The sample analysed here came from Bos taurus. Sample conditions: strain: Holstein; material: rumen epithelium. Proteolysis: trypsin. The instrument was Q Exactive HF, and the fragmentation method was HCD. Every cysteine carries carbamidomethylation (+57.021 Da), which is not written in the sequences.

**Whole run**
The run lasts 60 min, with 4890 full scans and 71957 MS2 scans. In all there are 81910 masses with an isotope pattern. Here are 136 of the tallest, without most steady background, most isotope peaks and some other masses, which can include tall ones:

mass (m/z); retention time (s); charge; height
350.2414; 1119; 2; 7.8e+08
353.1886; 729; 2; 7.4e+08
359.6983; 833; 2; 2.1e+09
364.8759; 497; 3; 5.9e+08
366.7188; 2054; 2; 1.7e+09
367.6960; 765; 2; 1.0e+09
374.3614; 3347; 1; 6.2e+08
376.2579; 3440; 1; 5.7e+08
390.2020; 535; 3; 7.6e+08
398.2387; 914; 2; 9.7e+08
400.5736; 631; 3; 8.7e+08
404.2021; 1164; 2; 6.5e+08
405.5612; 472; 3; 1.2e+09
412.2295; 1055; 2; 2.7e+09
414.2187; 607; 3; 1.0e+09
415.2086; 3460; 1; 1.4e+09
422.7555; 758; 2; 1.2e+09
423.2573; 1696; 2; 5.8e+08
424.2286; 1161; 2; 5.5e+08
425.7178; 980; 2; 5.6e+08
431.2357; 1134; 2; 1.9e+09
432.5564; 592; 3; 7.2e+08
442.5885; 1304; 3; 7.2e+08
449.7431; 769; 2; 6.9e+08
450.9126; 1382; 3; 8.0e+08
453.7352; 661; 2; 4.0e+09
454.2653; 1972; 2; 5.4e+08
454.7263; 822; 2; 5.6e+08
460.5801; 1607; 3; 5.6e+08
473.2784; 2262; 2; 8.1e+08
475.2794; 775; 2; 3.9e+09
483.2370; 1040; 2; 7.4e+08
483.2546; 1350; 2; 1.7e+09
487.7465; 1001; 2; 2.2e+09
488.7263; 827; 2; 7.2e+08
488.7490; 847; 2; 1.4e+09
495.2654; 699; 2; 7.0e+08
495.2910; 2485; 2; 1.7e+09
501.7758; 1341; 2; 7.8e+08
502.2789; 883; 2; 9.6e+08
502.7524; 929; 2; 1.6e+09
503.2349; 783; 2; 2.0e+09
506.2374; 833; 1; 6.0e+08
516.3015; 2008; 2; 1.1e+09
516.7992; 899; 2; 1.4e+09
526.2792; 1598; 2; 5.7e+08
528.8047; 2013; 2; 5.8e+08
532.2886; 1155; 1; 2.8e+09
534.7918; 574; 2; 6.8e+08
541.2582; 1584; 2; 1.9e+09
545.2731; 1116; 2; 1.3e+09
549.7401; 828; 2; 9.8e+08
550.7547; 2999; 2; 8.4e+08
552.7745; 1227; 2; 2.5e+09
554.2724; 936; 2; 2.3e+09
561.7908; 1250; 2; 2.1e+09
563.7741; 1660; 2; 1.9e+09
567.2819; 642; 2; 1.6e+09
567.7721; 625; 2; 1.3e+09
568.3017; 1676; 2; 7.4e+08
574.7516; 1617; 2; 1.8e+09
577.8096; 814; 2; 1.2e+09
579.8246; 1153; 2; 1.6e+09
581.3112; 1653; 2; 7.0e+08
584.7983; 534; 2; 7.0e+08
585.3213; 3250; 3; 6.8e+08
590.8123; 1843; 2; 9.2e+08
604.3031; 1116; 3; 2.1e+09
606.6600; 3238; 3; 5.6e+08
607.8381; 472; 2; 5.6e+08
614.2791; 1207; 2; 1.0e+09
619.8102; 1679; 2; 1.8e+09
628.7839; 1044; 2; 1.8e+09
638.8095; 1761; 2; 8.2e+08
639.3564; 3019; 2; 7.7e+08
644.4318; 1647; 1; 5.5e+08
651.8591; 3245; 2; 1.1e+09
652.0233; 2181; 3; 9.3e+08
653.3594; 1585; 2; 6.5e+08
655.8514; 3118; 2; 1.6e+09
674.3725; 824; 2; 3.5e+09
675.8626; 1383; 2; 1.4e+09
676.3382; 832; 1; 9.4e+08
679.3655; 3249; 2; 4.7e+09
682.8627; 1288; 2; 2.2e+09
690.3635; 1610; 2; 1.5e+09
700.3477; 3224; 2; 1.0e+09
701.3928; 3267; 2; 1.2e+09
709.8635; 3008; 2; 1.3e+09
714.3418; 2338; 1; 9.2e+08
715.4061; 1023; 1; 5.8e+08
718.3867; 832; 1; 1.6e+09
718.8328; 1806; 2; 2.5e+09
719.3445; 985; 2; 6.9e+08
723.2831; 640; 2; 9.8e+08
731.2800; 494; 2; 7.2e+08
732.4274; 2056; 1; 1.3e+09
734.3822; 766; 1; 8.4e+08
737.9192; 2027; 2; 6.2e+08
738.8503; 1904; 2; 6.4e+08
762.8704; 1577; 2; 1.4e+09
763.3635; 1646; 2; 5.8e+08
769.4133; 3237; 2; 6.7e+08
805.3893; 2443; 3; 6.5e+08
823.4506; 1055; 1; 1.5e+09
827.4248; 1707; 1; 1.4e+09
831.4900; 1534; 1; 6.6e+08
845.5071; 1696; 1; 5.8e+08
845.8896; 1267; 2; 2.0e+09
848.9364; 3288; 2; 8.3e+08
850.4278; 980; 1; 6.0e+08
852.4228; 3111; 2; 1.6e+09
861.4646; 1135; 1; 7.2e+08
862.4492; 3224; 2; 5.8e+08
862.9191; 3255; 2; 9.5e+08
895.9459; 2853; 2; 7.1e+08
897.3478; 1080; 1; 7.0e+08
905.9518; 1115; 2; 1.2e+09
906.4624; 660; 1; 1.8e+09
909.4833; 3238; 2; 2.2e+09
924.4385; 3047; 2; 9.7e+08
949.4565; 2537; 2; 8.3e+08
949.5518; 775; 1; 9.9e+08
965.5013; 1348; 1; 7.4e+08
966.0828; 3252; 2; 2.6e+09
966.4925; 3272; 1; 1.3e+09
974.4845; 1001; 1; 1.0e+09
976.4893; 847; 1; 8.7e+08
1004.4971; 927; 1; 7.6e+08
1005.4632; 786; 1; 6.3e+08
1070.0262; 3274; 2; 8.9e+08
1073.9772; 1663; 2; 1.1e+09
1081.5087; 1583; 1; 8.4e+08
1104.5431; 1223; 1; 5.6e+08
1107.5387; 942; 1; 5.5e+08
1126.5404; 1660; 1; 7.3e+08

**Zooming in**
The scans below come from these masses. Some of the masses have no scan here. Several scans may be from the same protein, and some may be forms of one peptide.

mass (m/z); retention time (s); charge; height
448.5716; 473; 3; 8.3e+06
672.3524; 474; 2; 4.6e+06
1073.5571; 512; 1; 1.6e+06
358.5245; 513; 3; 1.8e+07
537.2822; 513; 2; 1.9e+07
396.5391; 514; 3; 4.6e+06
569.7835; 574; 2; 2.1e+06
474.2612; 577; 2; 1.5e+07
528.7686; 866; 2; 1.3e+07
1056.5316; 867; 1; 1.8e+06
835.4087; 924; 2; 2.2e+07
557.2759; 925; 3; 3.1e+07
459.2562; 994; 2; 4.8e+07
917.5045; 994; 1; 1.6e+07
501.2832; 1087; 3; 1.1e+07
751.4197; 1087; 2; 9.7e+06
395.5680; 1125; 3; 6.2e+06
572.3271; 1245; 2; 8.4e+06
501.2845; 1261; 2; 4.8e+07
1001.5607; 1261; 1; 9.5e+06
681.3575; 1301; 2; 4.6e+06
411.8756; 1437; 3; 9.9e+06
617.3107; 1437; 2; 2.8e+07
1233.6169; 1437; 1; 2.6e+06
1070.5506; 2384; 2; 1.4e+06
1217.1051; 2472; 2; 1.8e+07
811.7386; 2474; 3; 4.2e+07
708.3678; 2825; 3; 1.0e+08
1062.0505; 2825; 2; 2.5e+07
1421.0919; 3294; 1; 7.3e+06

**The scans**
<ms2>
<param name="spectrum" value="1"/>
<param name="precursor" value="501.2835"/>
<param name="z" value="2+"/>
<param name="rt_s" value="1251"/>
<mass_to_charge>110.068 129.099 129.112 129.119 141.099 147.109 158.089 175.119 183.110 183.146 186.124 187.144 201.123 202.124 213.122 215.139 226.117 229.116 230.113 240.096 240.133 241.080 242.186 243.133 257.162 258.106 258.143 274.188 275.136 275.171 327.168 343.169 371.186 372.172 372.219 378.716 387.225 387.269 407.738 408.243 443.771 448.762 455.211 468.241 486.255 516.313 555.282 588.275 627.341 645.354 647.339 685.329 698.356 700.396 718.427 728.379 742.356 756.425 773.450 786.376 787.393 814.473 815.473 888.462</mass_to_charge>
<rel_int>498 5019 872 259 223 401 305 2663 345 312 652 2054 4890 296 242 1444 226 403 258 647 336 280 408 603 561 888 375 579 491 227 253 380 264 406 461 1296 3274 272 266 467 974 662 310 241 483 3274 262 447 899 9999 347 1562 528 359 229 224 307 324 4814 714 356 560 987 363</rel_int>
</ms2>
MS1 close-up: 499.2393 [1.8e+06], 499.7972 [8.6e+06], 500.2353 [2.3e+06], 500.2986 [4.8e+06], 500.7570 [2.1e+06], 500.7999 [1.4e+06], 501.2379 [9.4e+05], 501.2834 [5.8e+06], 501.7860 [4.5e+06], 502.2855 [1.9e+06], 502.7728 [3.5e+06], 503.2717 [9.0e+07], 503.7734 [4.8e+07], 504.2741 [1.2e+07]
Sequence: DLKEEIVR
Chance of being right: 99%
Source protein: Desmoplakin (DSP, E1BKT9)
Identified fragments: 129.11: imm R | 175.12: y1 | 201.12: a2 | 202.12: a2 iso1 | 215.14: int(EI-CO) | 229.12: b2 | 240.13: int(KE-H2O) | 242.19: int(LK) | 243.13: int(EI) | 257.16: y2-NH3 | 258.14: int(KE) | 274.19: y2 | 378.72: y6-NH3 2+ | 387.23: y6 2+ | 387.27: y3 | 443.77: y7 2+ | 468.24: b4-H2O | 486.26: b4 | 516.31: y4 | 627.34: y5-H2O | 645.35: y5 | 728.38: b6 | 756.43: y6-NH3 | 773.45: y6

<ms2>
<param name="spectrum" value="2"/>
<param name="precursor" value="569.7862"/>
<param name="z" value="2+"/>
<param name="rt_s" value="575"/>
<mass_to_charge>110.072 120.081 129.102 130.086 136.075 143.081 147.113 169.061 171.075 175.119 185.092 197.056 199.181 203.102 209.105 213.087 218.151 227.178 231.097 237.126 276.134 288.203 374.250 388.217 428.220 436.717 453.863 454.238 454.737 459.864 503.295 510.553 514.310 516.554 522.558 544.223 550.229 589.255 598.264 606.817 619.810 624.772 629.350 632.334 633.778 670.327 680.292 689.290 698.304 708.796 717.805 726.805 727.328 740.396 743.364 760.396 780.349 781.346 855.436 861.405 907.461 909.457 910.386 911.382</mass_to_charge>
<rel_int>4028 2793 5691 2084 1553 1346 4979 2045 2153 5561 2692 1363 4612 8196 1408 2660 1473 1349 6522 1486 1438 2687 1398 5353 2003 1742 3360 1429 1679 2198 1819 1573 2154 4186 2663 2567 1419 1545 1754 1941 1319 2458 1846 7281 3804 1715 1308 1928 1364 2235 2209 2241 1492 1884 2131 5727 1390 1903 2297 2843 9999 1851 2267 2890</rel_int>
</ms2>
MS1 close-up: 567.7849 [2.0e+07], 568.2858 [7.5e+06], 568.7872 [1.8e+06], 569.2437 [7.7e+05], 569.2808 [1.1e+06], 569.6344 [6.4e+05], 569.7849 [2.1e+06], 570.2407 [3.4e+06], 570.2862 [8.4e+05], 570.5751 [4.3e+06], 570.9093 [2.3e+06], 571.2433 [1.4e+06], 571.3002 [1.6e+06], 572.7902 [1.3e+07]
Sequence: TEFQEEAKR selected as M+1
Chance of being right: 99%
Source protein: Desmoplakin (DSP, E1BKT9)
Identified fragments: 120.08: imm F | 175.12: y1 | 203.10: a2 | 213.09: b2-H2O | 231.10: b2 | 374.25: y3 | 454.24: y7 2+ | 454.74: y7 2+ iso1 | 503.30: y4 | 632.33: y5 | 743.36: y6-NH3 | 760.40: y6 | 907.46: y7

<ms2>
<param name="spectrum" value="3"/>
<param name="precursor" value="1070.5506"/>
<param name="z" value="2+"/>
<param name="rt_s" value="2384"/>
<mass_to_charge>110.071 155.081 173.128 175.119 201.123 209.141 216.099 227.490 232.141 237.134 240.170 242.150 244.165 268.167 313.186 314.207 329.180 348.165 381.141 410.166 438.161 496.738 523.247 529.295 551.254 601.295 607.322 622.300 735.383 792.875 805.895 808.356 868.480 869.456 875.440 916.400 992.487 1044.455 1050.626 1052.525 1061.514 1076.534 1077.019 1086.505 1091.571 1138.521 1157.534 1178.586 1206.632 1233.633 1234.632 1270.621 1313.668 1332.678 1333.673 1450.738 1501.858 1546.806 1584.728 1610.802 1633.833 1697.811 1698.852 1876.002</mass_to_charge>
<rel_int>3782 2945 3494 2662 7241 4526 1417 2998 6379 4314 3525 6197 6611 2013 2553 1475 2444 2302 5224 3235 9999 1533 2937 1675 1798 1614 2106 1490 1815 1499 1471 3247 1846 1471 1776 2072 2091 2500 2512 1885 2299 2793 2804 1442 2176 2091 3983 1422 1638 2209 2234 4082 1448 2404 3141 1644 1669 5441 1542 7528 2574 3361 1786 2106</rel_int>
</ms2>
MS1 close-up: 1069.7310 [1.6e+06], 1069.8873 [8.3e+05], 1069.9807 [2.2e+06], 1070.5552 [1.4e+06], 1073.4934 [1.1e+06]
Sequence: TVIQSPSGVILQEAADM(ox)HAR selected as M+1
Chance of being right: 90%
Source protein: Desmoplakin (DSP, E1BKT9)
Identified fragments: 110.07: imm H | 173.13: a2 | 175.12: y1 | 201.12: b2 | 314.21: b3 | 329.18: int(IQS) | 529.30: b5 | 805.90: y15 2+ | 869.46: b9 | 916.40: y8 | 1044.46: y9 | 1061.51: precursor-NH3 2+ | 1157.53: y10 | 1270.62: y11 | 1610.80: y15 | 1633.83: y16-CH4SO | 1697.81: y16

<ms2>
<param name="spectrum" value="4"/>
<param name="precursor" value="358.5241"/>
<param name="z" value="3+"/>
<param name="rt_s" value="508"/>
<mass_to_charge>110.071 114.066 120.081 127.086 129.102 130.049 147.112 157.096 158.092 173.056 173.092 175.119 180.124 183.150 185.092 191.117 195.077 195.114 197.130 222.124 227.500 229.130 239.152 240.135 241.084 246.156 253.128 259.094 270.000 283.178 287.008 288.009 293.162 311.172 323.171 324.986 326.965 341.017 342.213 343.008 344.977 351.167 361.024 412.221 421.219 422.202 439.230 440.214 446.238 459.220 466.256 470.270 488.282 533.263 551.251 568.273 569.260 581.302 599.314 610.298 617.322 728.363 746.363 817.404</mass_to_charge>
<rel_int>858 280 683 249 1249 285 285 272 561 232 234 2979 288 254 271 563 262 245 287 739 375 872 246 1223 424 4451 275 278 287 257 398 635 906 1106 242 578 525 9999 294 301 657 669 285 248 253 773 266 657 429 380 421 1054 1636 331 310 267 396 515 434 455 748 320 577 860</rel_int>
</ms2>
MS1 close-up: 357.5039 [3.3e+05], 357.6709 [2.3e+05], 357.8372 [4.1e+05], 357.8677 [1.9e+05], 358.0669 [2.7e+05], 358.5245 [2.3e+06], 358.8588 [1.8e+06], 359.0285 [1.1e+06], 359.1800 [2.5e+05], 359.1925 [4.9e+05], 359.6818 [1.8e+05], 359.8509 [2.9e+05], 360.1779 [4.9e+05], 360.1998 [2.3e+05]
Sequence: QKAEEELAR
Chance of being right: 99%
Source protein: Desmoplakin (DSP, E1BKT9)
Identified fragments: 120.08: b2-H2O 2+ | 158.09: y1-NH3 | 175.12: y1 | 180.12: y3 2+ | 229.13: y2-NH3 | 239.15: b2-H2O | 240.14: b2-NH3 | 246.16: y2 | 259.09: int(EE) | 311.17: b3-NH3 | 342.21: y3-NH3 | 439.23: b4-H2O | 440.21: b4-NH3 | 470.27: y4-H2O | 488.28: y4 | 568.27: b5-H2O | 569.26: b5-NH3 | 599.31: y5-H2O | 617.32: y5 | 728.36: y6-H2O | 746.36: y6 | 817.40: y7

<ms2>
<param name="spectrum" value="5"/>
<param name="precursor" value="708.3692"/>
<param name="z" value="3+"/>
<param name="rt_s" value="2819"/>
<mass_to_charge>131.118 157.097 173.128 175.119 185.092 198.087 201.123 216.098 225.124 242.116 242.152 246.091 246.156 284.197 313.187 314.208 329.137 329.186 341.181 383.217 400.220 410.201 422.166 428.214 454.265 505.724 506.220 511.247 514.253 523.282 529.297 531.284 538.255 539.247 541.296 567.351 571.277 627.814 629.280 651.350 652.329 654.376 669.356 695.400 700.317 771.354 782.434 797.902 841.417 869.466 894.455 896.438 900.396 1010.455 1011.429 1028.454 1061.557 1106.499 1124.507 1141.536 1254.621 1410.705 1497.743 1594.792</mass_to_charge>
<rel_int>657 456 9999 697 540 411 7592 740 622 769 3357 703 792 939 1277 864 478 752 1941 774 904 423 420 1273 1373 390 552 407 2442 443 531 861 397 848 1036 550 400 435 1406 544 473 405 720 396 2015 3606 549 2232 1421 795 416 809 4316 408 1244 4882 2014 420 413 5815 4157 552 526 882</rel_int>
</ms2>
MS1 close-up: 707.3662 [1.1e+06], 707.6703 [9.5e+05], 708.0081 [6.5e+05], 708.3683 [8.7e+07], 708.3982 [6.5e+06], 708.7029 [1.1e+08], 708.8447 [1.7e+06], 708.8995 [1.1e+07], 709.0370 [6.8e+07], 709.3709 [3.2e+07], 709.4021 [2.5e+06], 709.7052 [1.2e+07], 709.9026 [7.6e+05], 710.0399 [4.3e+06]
Sequence: TVIQSPSGVILQEAADMHAR
Chance of being right: 99%
Source protein: Desmoplakin (DSP, E1BKT9)
Identified fragments: 157.10: int(GV) | 173.13: a2 | 175.12: y1 | 185.09: int(SP) | 198.09: int(QS-H2O) | 201.12: b2 | 216.10: int(QS) | 246.16: y2 | 314.21: b3 | 341.18: int(PSGV) | 383.22: y3 | 454.27: int(PSGVI) | 505.72: y9-H2O 2+ | 506.22: y9-NH3 2+ | 514.25: y4 | 529.30: b5 | 567.35: int(PSGVIL) | 571.28: y10 2+ | 627.81: y11 2+ | 629.28: y5 | 700.32: y6 | 771.35: y7 | 797.90: y15 2+ | 841.42: y16 2+ | 869.47: b9 | 896.44: y17-H2O 2+ | 900.40: y8 | 1011.43: y9-NH3 | 1028.45: y9 | 1124.51: y10-NH3 | 1141.54: y10 | 1254.62: y11 | 1410.71: y13 | 1497.74: y14 | 1594.79: y15

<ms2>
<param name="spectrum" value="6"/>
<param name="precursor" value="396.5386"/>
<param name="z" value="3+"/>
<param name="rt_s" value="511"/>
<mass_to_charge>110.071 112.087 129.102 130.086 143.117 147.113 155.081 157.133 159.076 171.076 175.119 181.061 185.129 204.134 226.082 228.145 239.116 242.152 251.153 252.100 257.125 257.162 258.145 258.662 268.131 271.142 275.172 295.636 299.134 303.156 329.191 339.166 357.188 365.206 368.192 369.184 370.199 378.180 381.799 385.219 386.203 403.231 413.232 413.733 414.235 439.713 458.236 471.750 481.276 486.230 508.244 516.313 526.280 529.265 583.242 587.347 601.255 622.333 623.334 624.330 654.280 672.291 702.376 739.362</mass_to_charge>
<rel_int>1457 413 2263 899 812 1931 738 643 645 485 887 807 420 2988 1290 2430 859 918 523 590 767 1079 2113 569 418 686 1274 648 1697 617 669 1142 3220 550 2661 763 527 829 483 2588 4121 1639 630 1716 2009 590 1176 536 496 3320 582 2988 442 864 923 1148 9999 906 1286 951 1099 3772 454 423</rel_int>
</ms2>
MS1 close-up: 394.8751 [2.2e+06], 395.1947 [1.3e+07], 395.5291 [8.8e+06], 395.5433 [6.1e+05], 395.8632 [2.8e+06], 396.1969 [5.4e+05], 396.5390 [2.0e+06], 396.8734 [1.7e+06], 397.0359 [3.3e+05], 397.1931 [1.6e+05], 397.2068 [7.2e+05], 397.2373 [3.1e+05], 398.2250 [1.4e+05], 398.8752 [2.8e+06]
Sequence: RAEEDALQQK
Chance of being right: 99%
Source protein: Desmoplakin (DSP, E1BKT9)
Identified fragments: 112.09: imm R-NH3 | 129.10: y1-H2O | 130.09: y1-NH3 | 147.11: y1 | 157.13: int(AL-CO) | 185.13: int(AL) | 228.15: b2 | 242.15: int(LQ) | 257.13: int(QQ) | 257.16: y2-H2O | 258.15: y2-NH3 | 258.66: y4 2+ | 275.17: y2 | 329.19: a3 | 357.19: b3 | 385.22: y3-H2O | 386.20: y3-NH3 | 403.23: y3 | 458.24: a4 | 486.23: b4 | 516.31: y4 | 583.24: b5-H2O | 587.35: y5 | 601.26: b5 | 654.28: b6-H2O | 672.29: b6 | 702.38: y6

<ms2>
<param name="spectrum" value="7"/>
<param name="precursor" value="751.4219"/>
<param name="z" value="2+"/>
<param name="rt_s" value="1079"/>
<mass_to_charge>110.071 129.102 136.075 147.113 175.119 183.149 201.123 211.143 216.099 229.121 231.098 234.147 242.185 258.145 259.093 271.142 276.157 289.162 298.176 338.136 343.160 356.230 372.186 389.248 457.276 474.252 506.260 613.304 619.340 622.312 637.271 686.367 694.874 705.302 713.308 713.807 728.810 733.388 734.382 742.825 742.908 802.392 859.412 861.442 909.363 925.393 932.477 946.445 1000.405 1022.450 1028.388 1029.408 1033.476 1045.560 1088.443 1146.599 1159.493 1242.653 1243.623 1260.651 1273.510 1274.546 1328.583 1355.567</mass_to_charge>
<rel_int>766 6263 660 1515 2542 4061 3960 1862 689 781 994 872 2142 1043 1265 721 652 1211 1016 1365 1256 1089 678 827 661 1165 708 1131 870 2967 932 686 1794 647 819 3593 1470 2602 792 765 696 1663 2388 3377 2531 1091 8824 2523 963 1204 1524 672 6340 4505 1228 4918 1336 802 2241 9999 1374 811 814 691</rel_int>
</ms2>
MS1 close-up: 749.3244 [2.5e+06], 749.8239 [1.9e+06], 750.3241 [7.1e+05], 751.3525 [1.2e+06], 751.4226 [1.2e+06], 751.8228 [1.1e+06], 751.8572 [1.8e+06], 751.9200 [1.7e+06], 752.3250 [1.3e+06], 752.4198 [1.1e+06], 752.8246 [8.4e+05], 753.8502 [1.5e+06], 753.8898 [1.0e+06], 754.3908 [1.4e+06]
Sequence: LKNTLAQNTETLR
Chance of being right: 99%
Source protein: Desmoplakin (DSP, E1BKT9)
Identified fragments: 175.12: y1 | 216.10: int(NT) | 231.10: int(TE) | 242.19: b2 | 356.23: b3 | 389.25: y3 | 457.28: b4 | 619.34: y5 | 622.31: y11-NH3 2+ | 686.37: y12-NH3 2+ | 694.87: y12 2+ | 733.39: y6 | 742.91: precursor-NH3 2+ | 861.44: y7 | 932.48: y8 | 1045.56: y9 | 1146.60: y10 | 1243.62: y11-NH3 | 1260.65: y11
Another precursor seems to contribute: EEPLSSGPEEAAASK/2 at m/z 751.35, with 147.11: y1 | 259.09: b2 | 802.39: y8 | 859.41: y9 | 946.45: y10 | 1033.48: y11

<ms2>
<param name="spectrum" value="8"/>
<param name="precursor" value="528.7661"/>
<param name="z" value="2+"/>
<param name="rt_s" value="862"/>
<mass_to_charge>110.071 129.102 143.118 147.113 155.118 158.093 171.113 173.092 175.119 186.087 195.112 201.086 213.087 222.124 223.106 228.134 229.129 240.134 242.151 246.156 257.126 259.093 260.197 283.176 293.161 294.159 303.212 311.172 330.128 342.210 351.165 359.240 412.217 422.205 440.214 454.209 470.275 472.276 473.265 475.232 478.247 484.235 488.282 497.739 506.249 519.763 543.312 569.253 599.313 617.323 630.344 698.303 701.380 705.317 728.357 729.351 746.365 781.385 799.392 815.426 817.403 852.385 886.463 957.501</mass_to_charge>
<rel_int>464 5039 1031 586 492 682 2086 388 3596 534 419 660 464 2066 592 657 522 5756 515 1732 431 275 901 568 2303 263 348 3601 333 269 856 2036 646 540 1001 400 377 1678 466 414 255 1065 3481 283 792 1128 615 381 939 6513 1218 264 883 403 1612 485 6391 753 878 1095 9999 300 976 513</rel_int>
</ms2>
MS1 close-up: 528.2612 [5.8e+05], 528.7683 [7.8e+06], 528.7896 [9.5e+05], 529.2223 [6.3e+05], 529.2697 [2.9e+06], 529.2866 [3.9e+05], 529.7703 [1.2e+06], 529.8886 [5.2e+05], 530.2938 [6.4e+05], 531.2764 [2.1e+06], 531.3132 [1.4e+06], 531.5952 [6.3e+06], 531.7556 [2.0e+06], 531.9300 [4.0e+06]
Compared with scan 4, the neutral mass is about 17.03 Da lighter. Recurring here: that scan's y1, y2, y4, y5, y6 and y7.
Sequence: (pyro)-QKAEEELAR
Chance of being right: 99%
Source protein: Desmoplakin (DSP, E1BKT9)
Identified fragments: 158.09: y1-NH3 | 173.09: int(AE-CO) | 175.12: y1 | 201.09: int(AE) | 222.12: b2-H2O | 223.11: b2-NH3 | 229.13: y2-NH3 | 240.13: b2 | 246.16: y2 | 259.09: int(EE) | 283.18: a3 | 293.16: b3-H2O | 311.17: b3 | 330.13: int(AEE) | 342.21: y3-NH3 | 359.24: y3 | 412.22: a4 | 422.21: b4-H2O | 440.21: b4 | 470.28: y4-H2O | 488.28: y4 | 519.76: precursor-H2O 2+ | 569.25: b5 | 599.31: y5-H2O | 617.32: y5 | 698.30: b6 | 728.36: y6-H2O | 746.37: y6 | 799.39: y7-H2O | 817.40: y7

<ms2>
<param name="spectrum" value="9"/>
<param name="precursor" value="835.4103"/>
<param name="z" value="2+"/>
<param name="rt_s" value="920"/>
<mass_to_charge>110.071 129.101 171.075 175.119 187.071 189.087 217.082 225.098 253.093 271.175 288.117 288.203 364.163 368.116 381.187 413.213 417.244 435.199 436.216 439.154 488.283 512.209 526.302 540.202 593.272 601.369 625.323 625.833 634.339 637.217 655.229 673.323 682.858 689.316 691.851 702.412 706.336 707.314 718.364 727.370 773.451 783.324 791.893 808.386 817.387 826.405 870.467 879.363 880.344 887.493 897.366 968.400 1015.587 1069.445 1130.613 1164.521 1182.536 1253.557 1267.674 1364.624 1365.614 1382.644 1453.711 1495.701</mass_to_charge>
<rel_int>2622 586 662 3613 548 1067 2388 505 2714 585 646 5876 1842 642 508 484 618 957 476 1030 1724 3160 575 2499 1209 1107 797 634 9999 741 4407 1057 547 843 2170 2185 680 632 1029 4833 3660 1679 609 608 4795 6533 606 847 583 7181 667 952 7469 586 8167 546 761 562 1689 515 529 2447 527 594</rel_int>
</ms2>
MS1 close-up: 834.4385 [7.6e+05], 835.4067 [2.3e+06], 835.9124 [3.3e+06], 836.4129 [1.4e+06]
Sequence: SEADHDKNATIAELR
Chance of being right: 99%
Source protein: Desmoplakin (DSP, E1BKT9)
Identified fragments: 110.07: imm H | 175.12: y1 | 187.07: int(AD) | 189.09: a2 | 217.08: b2 | 225.10: int(DH-CO) | 253.09: int(DH) | 271.18: y2-NH3 | 288.12: b3 | 288.20: y2 | 368.12: int(DHD) | 381.19: int(HDK) | 417.24: y3 | 439.15: int(ADHD) | 488.28: y4 | 512.21: a5 | 540.20: b5 | 601.37: y5 | 625.83: y11-NH3 2+ | 634.34: y11 2+ | 637.22: b6-H2O | 655.23: b6 | 691.85: y12 2+ | 702.41: y6 | 718.36: y13-H2O 2+ | 727.37: y13 2+ | 773.45: y7 | 783.32: b7 | 791.89: y14 2+ | 826.41: precursor-H2O 2+ | 870.47: y8-NH3 | 879.36: b8-H2O | 880.34: b8-NH3 | 887.49: y8 | 897.37: b8 | 968.40: b9 | 1015.59: y9 | 1069.45: b10 | 1130.61: y10 | 1164.52: b11-H2O | 1182.54: b11 | 1253.56: b12 | 1267.67: y11 | 1495.70: b14

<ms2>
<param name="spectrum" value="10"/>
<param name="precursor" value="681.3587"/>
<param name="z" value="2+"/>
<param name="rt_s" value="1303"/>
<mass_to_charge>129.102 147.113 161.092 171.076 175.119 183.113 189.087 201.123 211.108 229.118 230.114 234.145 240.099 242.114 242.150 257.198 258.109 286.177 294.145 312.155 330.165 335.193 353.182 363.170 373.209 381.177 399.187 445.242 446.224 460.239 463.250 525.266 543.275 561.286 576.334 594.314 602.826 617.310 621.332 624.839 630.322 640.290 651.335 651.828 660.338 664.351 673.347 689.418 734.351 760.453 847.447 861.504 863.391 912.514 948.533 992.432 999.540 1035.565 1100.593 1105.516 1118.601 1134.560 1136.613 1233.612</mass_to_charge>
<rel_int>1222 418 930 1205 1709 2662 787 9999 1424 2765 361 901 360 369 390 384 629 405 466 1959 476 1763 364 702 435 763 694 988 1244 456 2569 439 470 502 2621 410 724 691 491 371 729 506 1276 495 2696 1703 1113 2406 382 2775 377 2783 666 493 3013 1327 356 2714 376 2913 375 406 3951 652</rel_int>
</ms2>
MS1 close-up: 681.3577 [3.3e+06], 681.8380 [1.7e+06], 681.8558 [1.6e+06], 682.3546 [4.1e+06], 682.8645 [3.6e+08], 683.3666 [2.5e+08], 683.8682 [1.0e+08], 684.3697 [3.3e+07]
Sequence: KKLEEELEGMR
Chance of being right: 90%
Source protein: Desmoplakin (DSP, E1BKT9)
Identified fragments: 175.12: y1 | 257.20: b2 | 617.31: y10 2+ | 734.35: y6 | 863.39: y7 | 992.43: y8 | 999.54: b8 | 1105.52: y9 | 1233.61: y10

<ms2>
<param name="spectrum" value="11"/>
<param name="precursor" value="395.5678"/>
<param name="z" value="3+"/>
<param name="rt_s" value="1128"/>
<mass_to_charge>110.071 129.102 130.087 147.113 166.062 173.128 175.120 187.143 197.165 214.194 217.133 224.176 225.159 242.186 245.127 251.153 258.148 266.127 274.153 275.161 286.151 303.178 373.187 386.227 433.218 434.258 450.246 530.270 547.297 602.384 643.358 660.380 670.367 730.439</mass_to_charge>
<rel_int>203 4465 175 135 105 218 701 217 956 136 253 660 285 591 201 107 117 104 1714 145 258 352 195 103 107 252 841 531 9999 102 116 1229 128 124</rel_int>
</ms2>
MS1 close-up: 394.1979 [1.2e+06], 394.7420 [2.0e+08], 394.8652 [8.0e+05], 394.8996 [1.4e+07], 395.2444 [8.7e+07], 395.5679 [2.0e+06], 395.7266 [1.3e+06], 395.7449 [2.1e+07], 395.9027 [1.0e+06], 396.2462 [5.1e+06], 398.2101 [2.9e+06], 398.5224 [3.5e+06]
Sequence: TTIHQLTLQK selected as M+2
Chance of being right: 85%
Source protein: Desmoplakin (DSP, E1BKT9)
Identified fragments: 110.07: imm H | 129.10: y1-H2O | 130.09: y1-NH3 | 147.11: y1 | 258.15: y2-NH3 | 434.26: y7 2+ | 602.38: y5 | 730.44: y6

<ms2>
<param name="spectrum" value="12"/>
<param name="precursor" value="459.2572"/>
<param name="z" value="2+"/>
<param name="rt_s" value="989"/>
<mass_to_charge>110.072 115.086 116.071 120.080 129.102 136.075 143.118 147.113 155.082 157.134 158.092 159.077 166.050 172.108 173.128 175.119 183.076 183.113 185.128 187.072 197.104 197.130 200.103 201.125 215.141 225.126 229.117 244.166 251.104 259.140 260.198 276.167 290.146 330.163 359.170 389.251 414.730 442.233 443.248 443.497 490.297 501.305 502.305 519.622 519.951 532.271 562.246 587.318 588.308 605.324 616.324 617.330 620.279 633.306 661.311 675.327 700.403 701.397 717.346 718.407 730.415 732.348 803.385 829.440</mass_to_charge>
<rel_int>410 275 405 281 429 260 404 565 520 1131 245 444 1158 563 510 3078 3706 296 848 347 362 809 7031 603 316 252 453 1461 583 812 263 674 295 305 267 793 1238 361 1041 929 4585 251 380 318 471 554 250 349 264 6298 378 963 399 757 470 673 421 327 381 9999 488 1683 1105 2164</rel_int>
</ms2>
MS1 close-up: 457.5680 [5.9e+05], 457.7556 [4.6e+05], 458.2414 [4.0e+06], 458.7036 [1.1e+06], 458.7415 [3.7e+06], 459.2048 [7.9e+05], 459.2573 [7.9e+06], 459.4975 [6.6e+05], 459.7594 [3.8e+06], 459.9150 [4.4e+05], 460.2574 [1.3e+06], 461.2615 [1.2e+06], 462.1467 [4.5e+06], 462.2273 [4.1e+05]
Sequence: AQIDTLTR
Chance of being right: 99%
Source protein: Desmoplakin (DSP, E1BKT9)
Identified fragments: 158.09: y1-NH3 | 172.11: a2 | 175.12: y1 | 183.08: b2-NH3 | 197.13: int(TL-H2O) | 200.10: b2 | 215.14: int(TL) | 229.12: int(ID) | 259.14: y2-NH3 | 276.17: y2 | 330.16: int(IDT) | 389.25: y3 | 414.73: y7-H2O 2+ | 443.25: int(IDTL) | 490.30: y4 | 587.32: y5-H2O | 605.32: y5 | 700.40: y6-H2O | 718.41: y6 | 829.44: y7-NH3

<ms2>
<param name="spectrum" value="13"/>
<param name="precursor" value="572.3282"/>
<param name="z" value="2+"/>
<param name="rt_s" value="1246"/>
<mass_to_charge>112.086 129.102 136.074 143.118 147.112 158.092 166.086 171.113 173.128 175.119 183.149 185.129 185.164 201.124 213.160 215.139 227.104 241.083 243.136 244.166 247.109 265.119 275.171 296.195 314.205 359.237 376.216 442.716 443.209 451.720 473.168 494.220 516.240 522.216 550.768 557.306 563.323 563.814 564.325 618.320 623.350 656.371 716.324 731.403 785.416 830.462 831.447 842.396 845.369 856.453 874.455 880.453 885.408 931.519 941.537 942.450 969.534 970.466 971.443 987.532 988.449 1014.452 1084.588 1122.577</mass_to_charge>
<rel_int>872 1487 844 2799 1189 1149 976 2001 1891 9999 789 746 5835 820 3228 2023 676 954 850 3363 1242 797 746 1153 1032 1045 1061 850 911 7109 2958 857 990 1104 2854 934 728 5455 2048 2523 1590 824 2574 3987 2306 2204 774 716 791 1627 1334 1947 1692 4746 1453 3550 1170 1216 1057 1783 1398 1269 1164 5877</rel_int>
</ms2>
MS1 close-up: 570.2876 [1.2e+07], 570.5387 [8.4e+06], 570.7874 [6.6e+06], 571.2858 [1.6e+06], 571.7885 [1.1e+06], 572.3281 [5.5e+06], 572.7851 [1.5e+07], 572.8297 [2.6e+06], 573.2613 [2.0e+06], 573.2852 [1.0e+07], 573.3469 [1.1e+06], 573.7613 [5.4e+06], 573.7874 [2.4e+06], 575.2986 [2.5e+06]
Sequence: RLASEVEALR
Chance of being right: 99%
Source protein: Desmoplakin (DSP, E1BKT9)
Identified fragments: 112.09: imm R-NH3 | 158.09: y1-NH3 | 175.12: y1 | 359.24: y3 | 557.31: b5 | 563.32: precursor-H2O 2+ | 563.81: precursor-NH3 2+ | 656.37: b6 | 785.42: b7 | 856.45: b8 | 874.46: y8 | 941.54: a9 | 969.53: b9 | 987.53: y9
Another precursor seems to contribute: VLTVINQTQK/2 at m/z 572.34, with 147.11: y1 | 213.16: b2 | 275.17: y2 | 314.21: b3 | 376.22: y3 | 618.32: y5 | 731.40: y6 | 931.52: y8

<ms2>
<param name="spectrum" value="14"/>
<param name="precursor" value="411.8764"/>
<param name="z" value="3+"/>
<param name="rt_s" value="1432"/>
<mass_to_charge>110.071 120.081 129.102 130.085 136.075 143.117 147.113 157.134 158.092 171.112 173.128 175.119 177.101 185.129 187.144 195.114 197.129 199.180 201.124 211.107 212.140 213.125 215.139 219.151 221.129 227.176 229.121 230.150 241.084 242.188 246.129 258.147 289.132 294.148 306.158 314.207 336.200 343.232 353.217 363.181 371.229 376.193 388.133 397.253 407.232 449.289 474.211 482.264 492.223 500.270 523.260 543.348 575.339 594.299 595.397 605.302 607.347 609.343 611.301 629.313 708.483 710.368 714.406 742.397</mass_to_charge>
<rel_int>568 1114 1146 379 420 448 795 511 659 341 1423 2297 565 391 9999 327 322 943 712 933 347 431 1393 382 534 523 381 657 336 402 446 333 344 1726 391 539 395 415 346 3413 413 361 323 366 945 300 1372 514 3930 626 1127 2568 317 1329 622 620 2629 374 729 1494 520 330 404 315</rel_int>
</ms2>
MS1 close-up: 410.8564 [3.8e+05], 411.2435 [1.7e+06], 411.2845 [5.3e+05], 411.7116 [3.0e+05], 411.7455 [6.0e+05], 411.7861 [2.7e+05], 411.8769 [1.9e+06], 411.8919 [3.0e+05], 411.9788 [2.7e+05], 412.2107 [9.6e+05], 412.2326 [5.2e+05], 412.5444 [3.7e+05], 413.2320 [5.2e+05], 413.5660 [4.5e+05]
Sequence: KLEEELEGMR
Chance of being right: 99%
Source protein: Desmoplakin (DSP, E1BKT9)
Identified fragments: 158.09: y1-NH3 | 175.12: y1 | 242.19: b2 | 289.13: y2-NH3 | 294.15: y5-H2O 2+ | 306.16: y2 | 343.23: a3 | 353.22: b3-H2O | 363.18: y3 | 371.23: b3 | 388.13: int(EEE) | 474.21: y4-H2O | 482.26: b4-H2O | 492.22: y4 | 500.27: b4 | 605.30: y5 | 611.30: b5-H2O | 629.31: b5 | 714.41: a6 | 742.40: b6

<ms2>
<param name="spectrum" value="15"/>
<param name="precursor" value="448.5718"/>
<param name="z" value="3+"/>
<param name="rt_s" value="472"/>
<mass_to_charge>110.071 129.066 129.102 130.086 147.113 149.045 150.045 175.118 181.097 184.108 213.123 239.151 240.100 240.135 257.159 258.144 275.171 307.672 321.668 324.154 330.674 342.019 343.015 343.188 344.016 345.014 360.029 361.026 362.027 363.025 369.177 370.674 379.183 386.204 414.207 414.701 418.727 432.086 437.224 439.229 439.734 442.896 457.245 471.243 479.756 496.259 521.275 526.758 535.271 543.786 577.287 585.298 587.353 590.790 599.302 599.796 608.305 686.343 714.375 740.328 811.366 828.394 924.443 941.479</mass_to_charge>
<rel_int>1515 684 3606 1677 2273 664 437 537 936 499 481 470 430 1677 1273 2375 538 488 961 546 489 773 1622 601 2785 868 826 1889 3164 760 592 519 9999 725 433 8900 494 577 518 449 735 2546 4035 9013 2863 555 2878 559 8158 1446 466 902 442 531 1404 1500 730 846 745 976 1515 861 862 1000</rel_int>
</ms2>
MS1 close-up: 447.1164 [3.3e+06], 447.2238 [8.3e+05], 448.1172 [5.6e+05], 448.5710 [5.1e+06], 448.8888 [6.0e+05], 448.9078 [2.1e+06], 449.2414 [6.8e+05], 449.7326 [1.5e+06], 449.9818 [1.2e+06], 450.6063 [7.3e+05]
Against scan 6, this peptide measures about 156.10 Da heavier. Shared peaks include that scan's y1, y2 and y5. Shifted by that mass: scan 6's b6 to 828.39 (b7 here).
Sequence: RRAEEDALQQK
Chance of being right: 99%
Source protein: Desmoplakin (DSP, E1BKT9)
Identified fragments: 129.10: y1-H2O | 130.09: y1-NH3 | 147.11: y1 | 257.16: y2-H2O | 258.14: y2-NH3 | 275.17: y2 | 321.67: b5 2+ | 379.18: b6 2+ | 386.20: y3-NH3 | 414.70: b7 2+ | 442.90: precursor-NH3 3+ | 471.24: b8 2+ | 496.26: b4-NH3 | 526.76: b9-NH3 2+ | 535.27: b9 2+ | 585.30: y10-H2O 2+ | 587.35: y5 | 590.79: b10-NH3 2+ | 599.30: b10 2+ | 740.33: b6-NH3 | 811.37: b7-NH3 | 828.39: b7 | 941.48: b8

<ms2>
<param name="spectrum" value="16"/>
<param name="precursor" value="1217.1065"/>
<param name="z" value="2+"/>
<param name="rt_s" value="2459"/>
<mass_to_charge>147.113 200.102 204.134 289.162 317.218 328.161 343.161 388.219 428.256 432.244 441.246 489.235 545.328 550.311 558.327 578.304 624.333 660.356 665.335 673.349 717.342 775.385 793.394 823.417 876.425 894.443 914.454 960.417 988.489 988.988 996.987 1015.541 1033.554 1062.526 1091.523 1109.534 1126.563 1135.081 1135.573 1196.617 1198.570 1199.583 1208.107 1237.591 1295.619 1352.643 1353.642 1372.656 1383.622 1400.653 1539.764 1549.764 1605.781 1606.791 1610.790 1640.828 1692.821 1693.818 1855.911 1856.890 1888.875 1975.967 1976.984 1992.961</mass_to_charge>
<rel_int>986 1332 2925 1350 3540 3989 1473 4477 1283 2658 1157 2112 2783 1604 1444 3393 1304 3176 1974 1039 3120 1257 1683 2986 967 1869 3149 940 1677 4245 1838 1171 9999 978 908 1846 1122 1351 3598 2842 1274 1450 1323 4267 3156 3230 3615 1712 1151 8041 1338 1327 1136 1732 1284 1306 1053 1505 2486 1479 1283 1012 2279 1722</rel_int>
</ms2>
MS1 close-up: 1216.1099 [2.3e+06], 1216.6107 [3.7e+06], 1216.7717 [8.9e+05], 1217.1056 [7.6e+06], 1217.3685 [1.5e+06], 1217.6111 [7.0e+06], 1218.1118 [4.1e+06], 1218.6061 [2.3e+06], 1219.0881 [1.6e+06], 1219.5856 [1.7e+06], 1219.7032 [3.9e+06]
Sequence: AQQIHSQTSQQYPLYDLDLGK
Chance of being right: 99%
Source protein: Desmoplakin (DSP, E1BKT9)
Identified fragments: 147.11: y1 | 200.10: b2 | 204.13: y2 | 317.22: y3 | 328.16: b3 | 432.24: y4 | 441.25: b4 | 489.24: int(PLYD) | 545.33: y5 | 550.31: a5 | 578.30: b5 | 660.36: y6 | 665.34: b6 | 717.34: int(PLYDLD) | 775.39: b7-H2O | 793.39: b7 | 823.42: y7 | 876.43: b8-H2O | 894.44: b8 | 996.99: y17 2+ | 1015.54: y9-H2O | 1033.55: y9 | 1091.52: b10-H2O | 1109.53: b10 | 1196.62: y10 | 1208.11: precursor-H2O 2+ | 1237.59: b11 | 1372.66: a12 | 1383.62: b12-NH3 | 1400.65: b12 | 1539.76: y13 | 1610.79: b14 | 1640.83: y14 | 1855.91: y16 | 1888.88: b16 | 1992.96: y17

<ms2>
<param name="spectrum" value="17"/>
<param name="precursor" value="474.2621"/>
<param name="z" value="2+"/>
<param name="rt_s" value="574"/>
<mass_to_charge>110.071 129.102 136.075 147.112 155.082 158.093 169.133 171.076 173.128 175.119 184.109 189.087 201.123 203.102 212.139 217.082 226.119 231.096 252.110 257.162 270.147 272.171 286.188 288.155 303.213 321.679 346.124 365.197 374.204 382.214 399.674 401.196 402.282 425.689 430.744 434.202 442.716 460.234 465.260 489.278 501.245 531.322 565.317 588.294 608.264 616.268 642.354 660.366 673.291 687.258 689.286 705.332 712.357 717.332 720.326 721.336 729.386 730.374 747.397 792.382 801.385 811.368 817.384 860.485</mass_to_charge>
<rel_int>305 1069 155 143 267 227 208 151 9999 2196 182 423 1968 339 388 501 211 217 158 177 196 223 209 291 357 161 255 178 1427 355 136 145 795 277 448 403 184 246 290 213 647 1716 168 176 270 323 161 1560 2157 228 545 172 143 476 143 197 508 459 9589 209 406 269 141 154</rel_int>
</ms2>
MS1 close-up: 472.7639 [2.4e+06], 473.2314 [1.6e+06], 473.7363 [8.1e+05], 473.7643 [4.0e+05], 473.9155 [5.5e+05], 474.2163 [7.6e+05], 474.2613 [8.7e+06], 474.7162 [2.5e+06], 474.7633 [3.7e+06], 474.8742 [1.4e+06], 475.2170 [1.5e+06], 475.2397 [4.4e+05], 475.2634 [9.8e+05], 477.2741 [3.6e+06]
Sequence: SLSEEVKR
Chance of being right: 99%
Source protein: Desmoplakin (DSP, E1BKT9)
Identified fragments: 158.09: y1-NH3 | 173.13: a2 | 175.12: y1 | 189.09: int(SE-CO) | 201.12: b2 | 217.08: int(SE) | 257.16: y4-H2O 2+ | 270.15: b3-H2O | 286.19: y2-NH3 | 288.16: b3 | 303.21: y2 | 321.68: y5-H2O 2+ | 346.12: int(SEE) | 365.20: y6-H2O 2+ | 374.20: y6 2+ | 402.28: y3 | 430.74: y7 2+ | 465.26: precursor-H2O 2+ | 531.32: y4 | 642.35: y5-H2O | 660.37: y5 | 729.39: y6-H2O | 730.37: y6-NH3 | 747.40: y6 | 860.49: y7

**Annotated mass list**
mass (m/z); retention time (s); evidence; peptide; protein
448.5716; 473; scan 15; RRAEEDALQQK; DSP
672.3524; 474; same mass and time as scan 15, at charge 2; RRAEEDALQQK; DSP
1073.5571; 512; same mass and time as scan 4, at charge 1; QKAEEELAR; DSP
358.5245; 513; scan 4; QKAEEELAR; DSP
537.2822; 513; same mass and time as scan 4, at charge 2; QKAEEELAR; DSP
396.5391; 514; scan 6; RAEEDALQQK; DSP
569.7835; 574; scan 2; TEFQEEAKR selected as M+1; DSP
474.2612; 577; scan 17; SLSEEVKR; DSP
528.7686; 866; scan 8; (pyro)-QKAEEELAR; DSP
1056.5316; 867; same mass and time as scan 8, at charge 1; (pyro)-QKAEEELAR; DSP
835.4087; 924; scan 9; SEADHDKNATIAELR; DSP
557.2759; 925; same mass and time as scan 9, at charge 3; SEADHDKNATIAELR; DSP
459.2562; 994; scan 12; AQIDTLTR; DSP
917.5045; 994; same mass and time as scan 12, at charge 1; AQIDTLTR; DSP
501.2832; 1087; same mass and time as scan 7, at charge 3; LKNTLAQNTETLR; DSP
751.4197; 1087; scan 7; LKNTLAQNTETLR; DSP
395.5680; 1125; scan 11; TTIHQLTLQK selected as M+2; DSP
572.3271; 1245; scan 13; RLASEVEALR; DSP
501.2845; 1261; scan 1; DLKEEIVR; DSP
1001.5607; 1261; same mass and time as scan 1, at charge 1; DLKEEIVR; DSP
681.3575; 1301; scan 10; KKLEEELEGMR; DSP
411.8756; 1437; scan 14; KLEEELEGMR; DSP
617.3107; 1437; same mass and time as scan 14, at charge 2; KLEEELEGMR; DSP
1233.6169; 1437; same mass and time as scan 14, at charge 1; KLEEELEGMR; DSP
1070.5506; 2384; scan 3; TVIQSPSGVILQEAADM(ox)HAR selected as M+1; DSP
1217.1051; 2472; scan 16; AQQIHSQTSQQYPLYDLDLGK; DSP
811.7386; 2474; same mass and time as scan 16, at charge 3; AQQIHSQTSQQYPLYDLDLGK; DSP
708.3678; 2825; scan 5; TVIQSPSGVILQEAADMHAR; DSP
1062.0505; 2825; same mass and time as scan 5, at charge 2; TVIQSPSGVILQEAADMHAR; DSP
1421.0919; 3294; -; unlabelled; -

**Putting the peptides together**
- Scans 1, 2, 3, 4, 5, 6, 7, 8, 9, 10, 11, 12, 13, 14, 15, 16 and 17: 15 peptides of Desmoplakin (DSP, E1BKT9). These scans cover residues 845-865, 993-1012, 1258-1265, 1278-1288, 1342-1350, 1385-1394, 1403-1410, 1414-1434, 1581-1589, 1602-1612, 1666-1675 and 1749-1763 of its 2889 residues.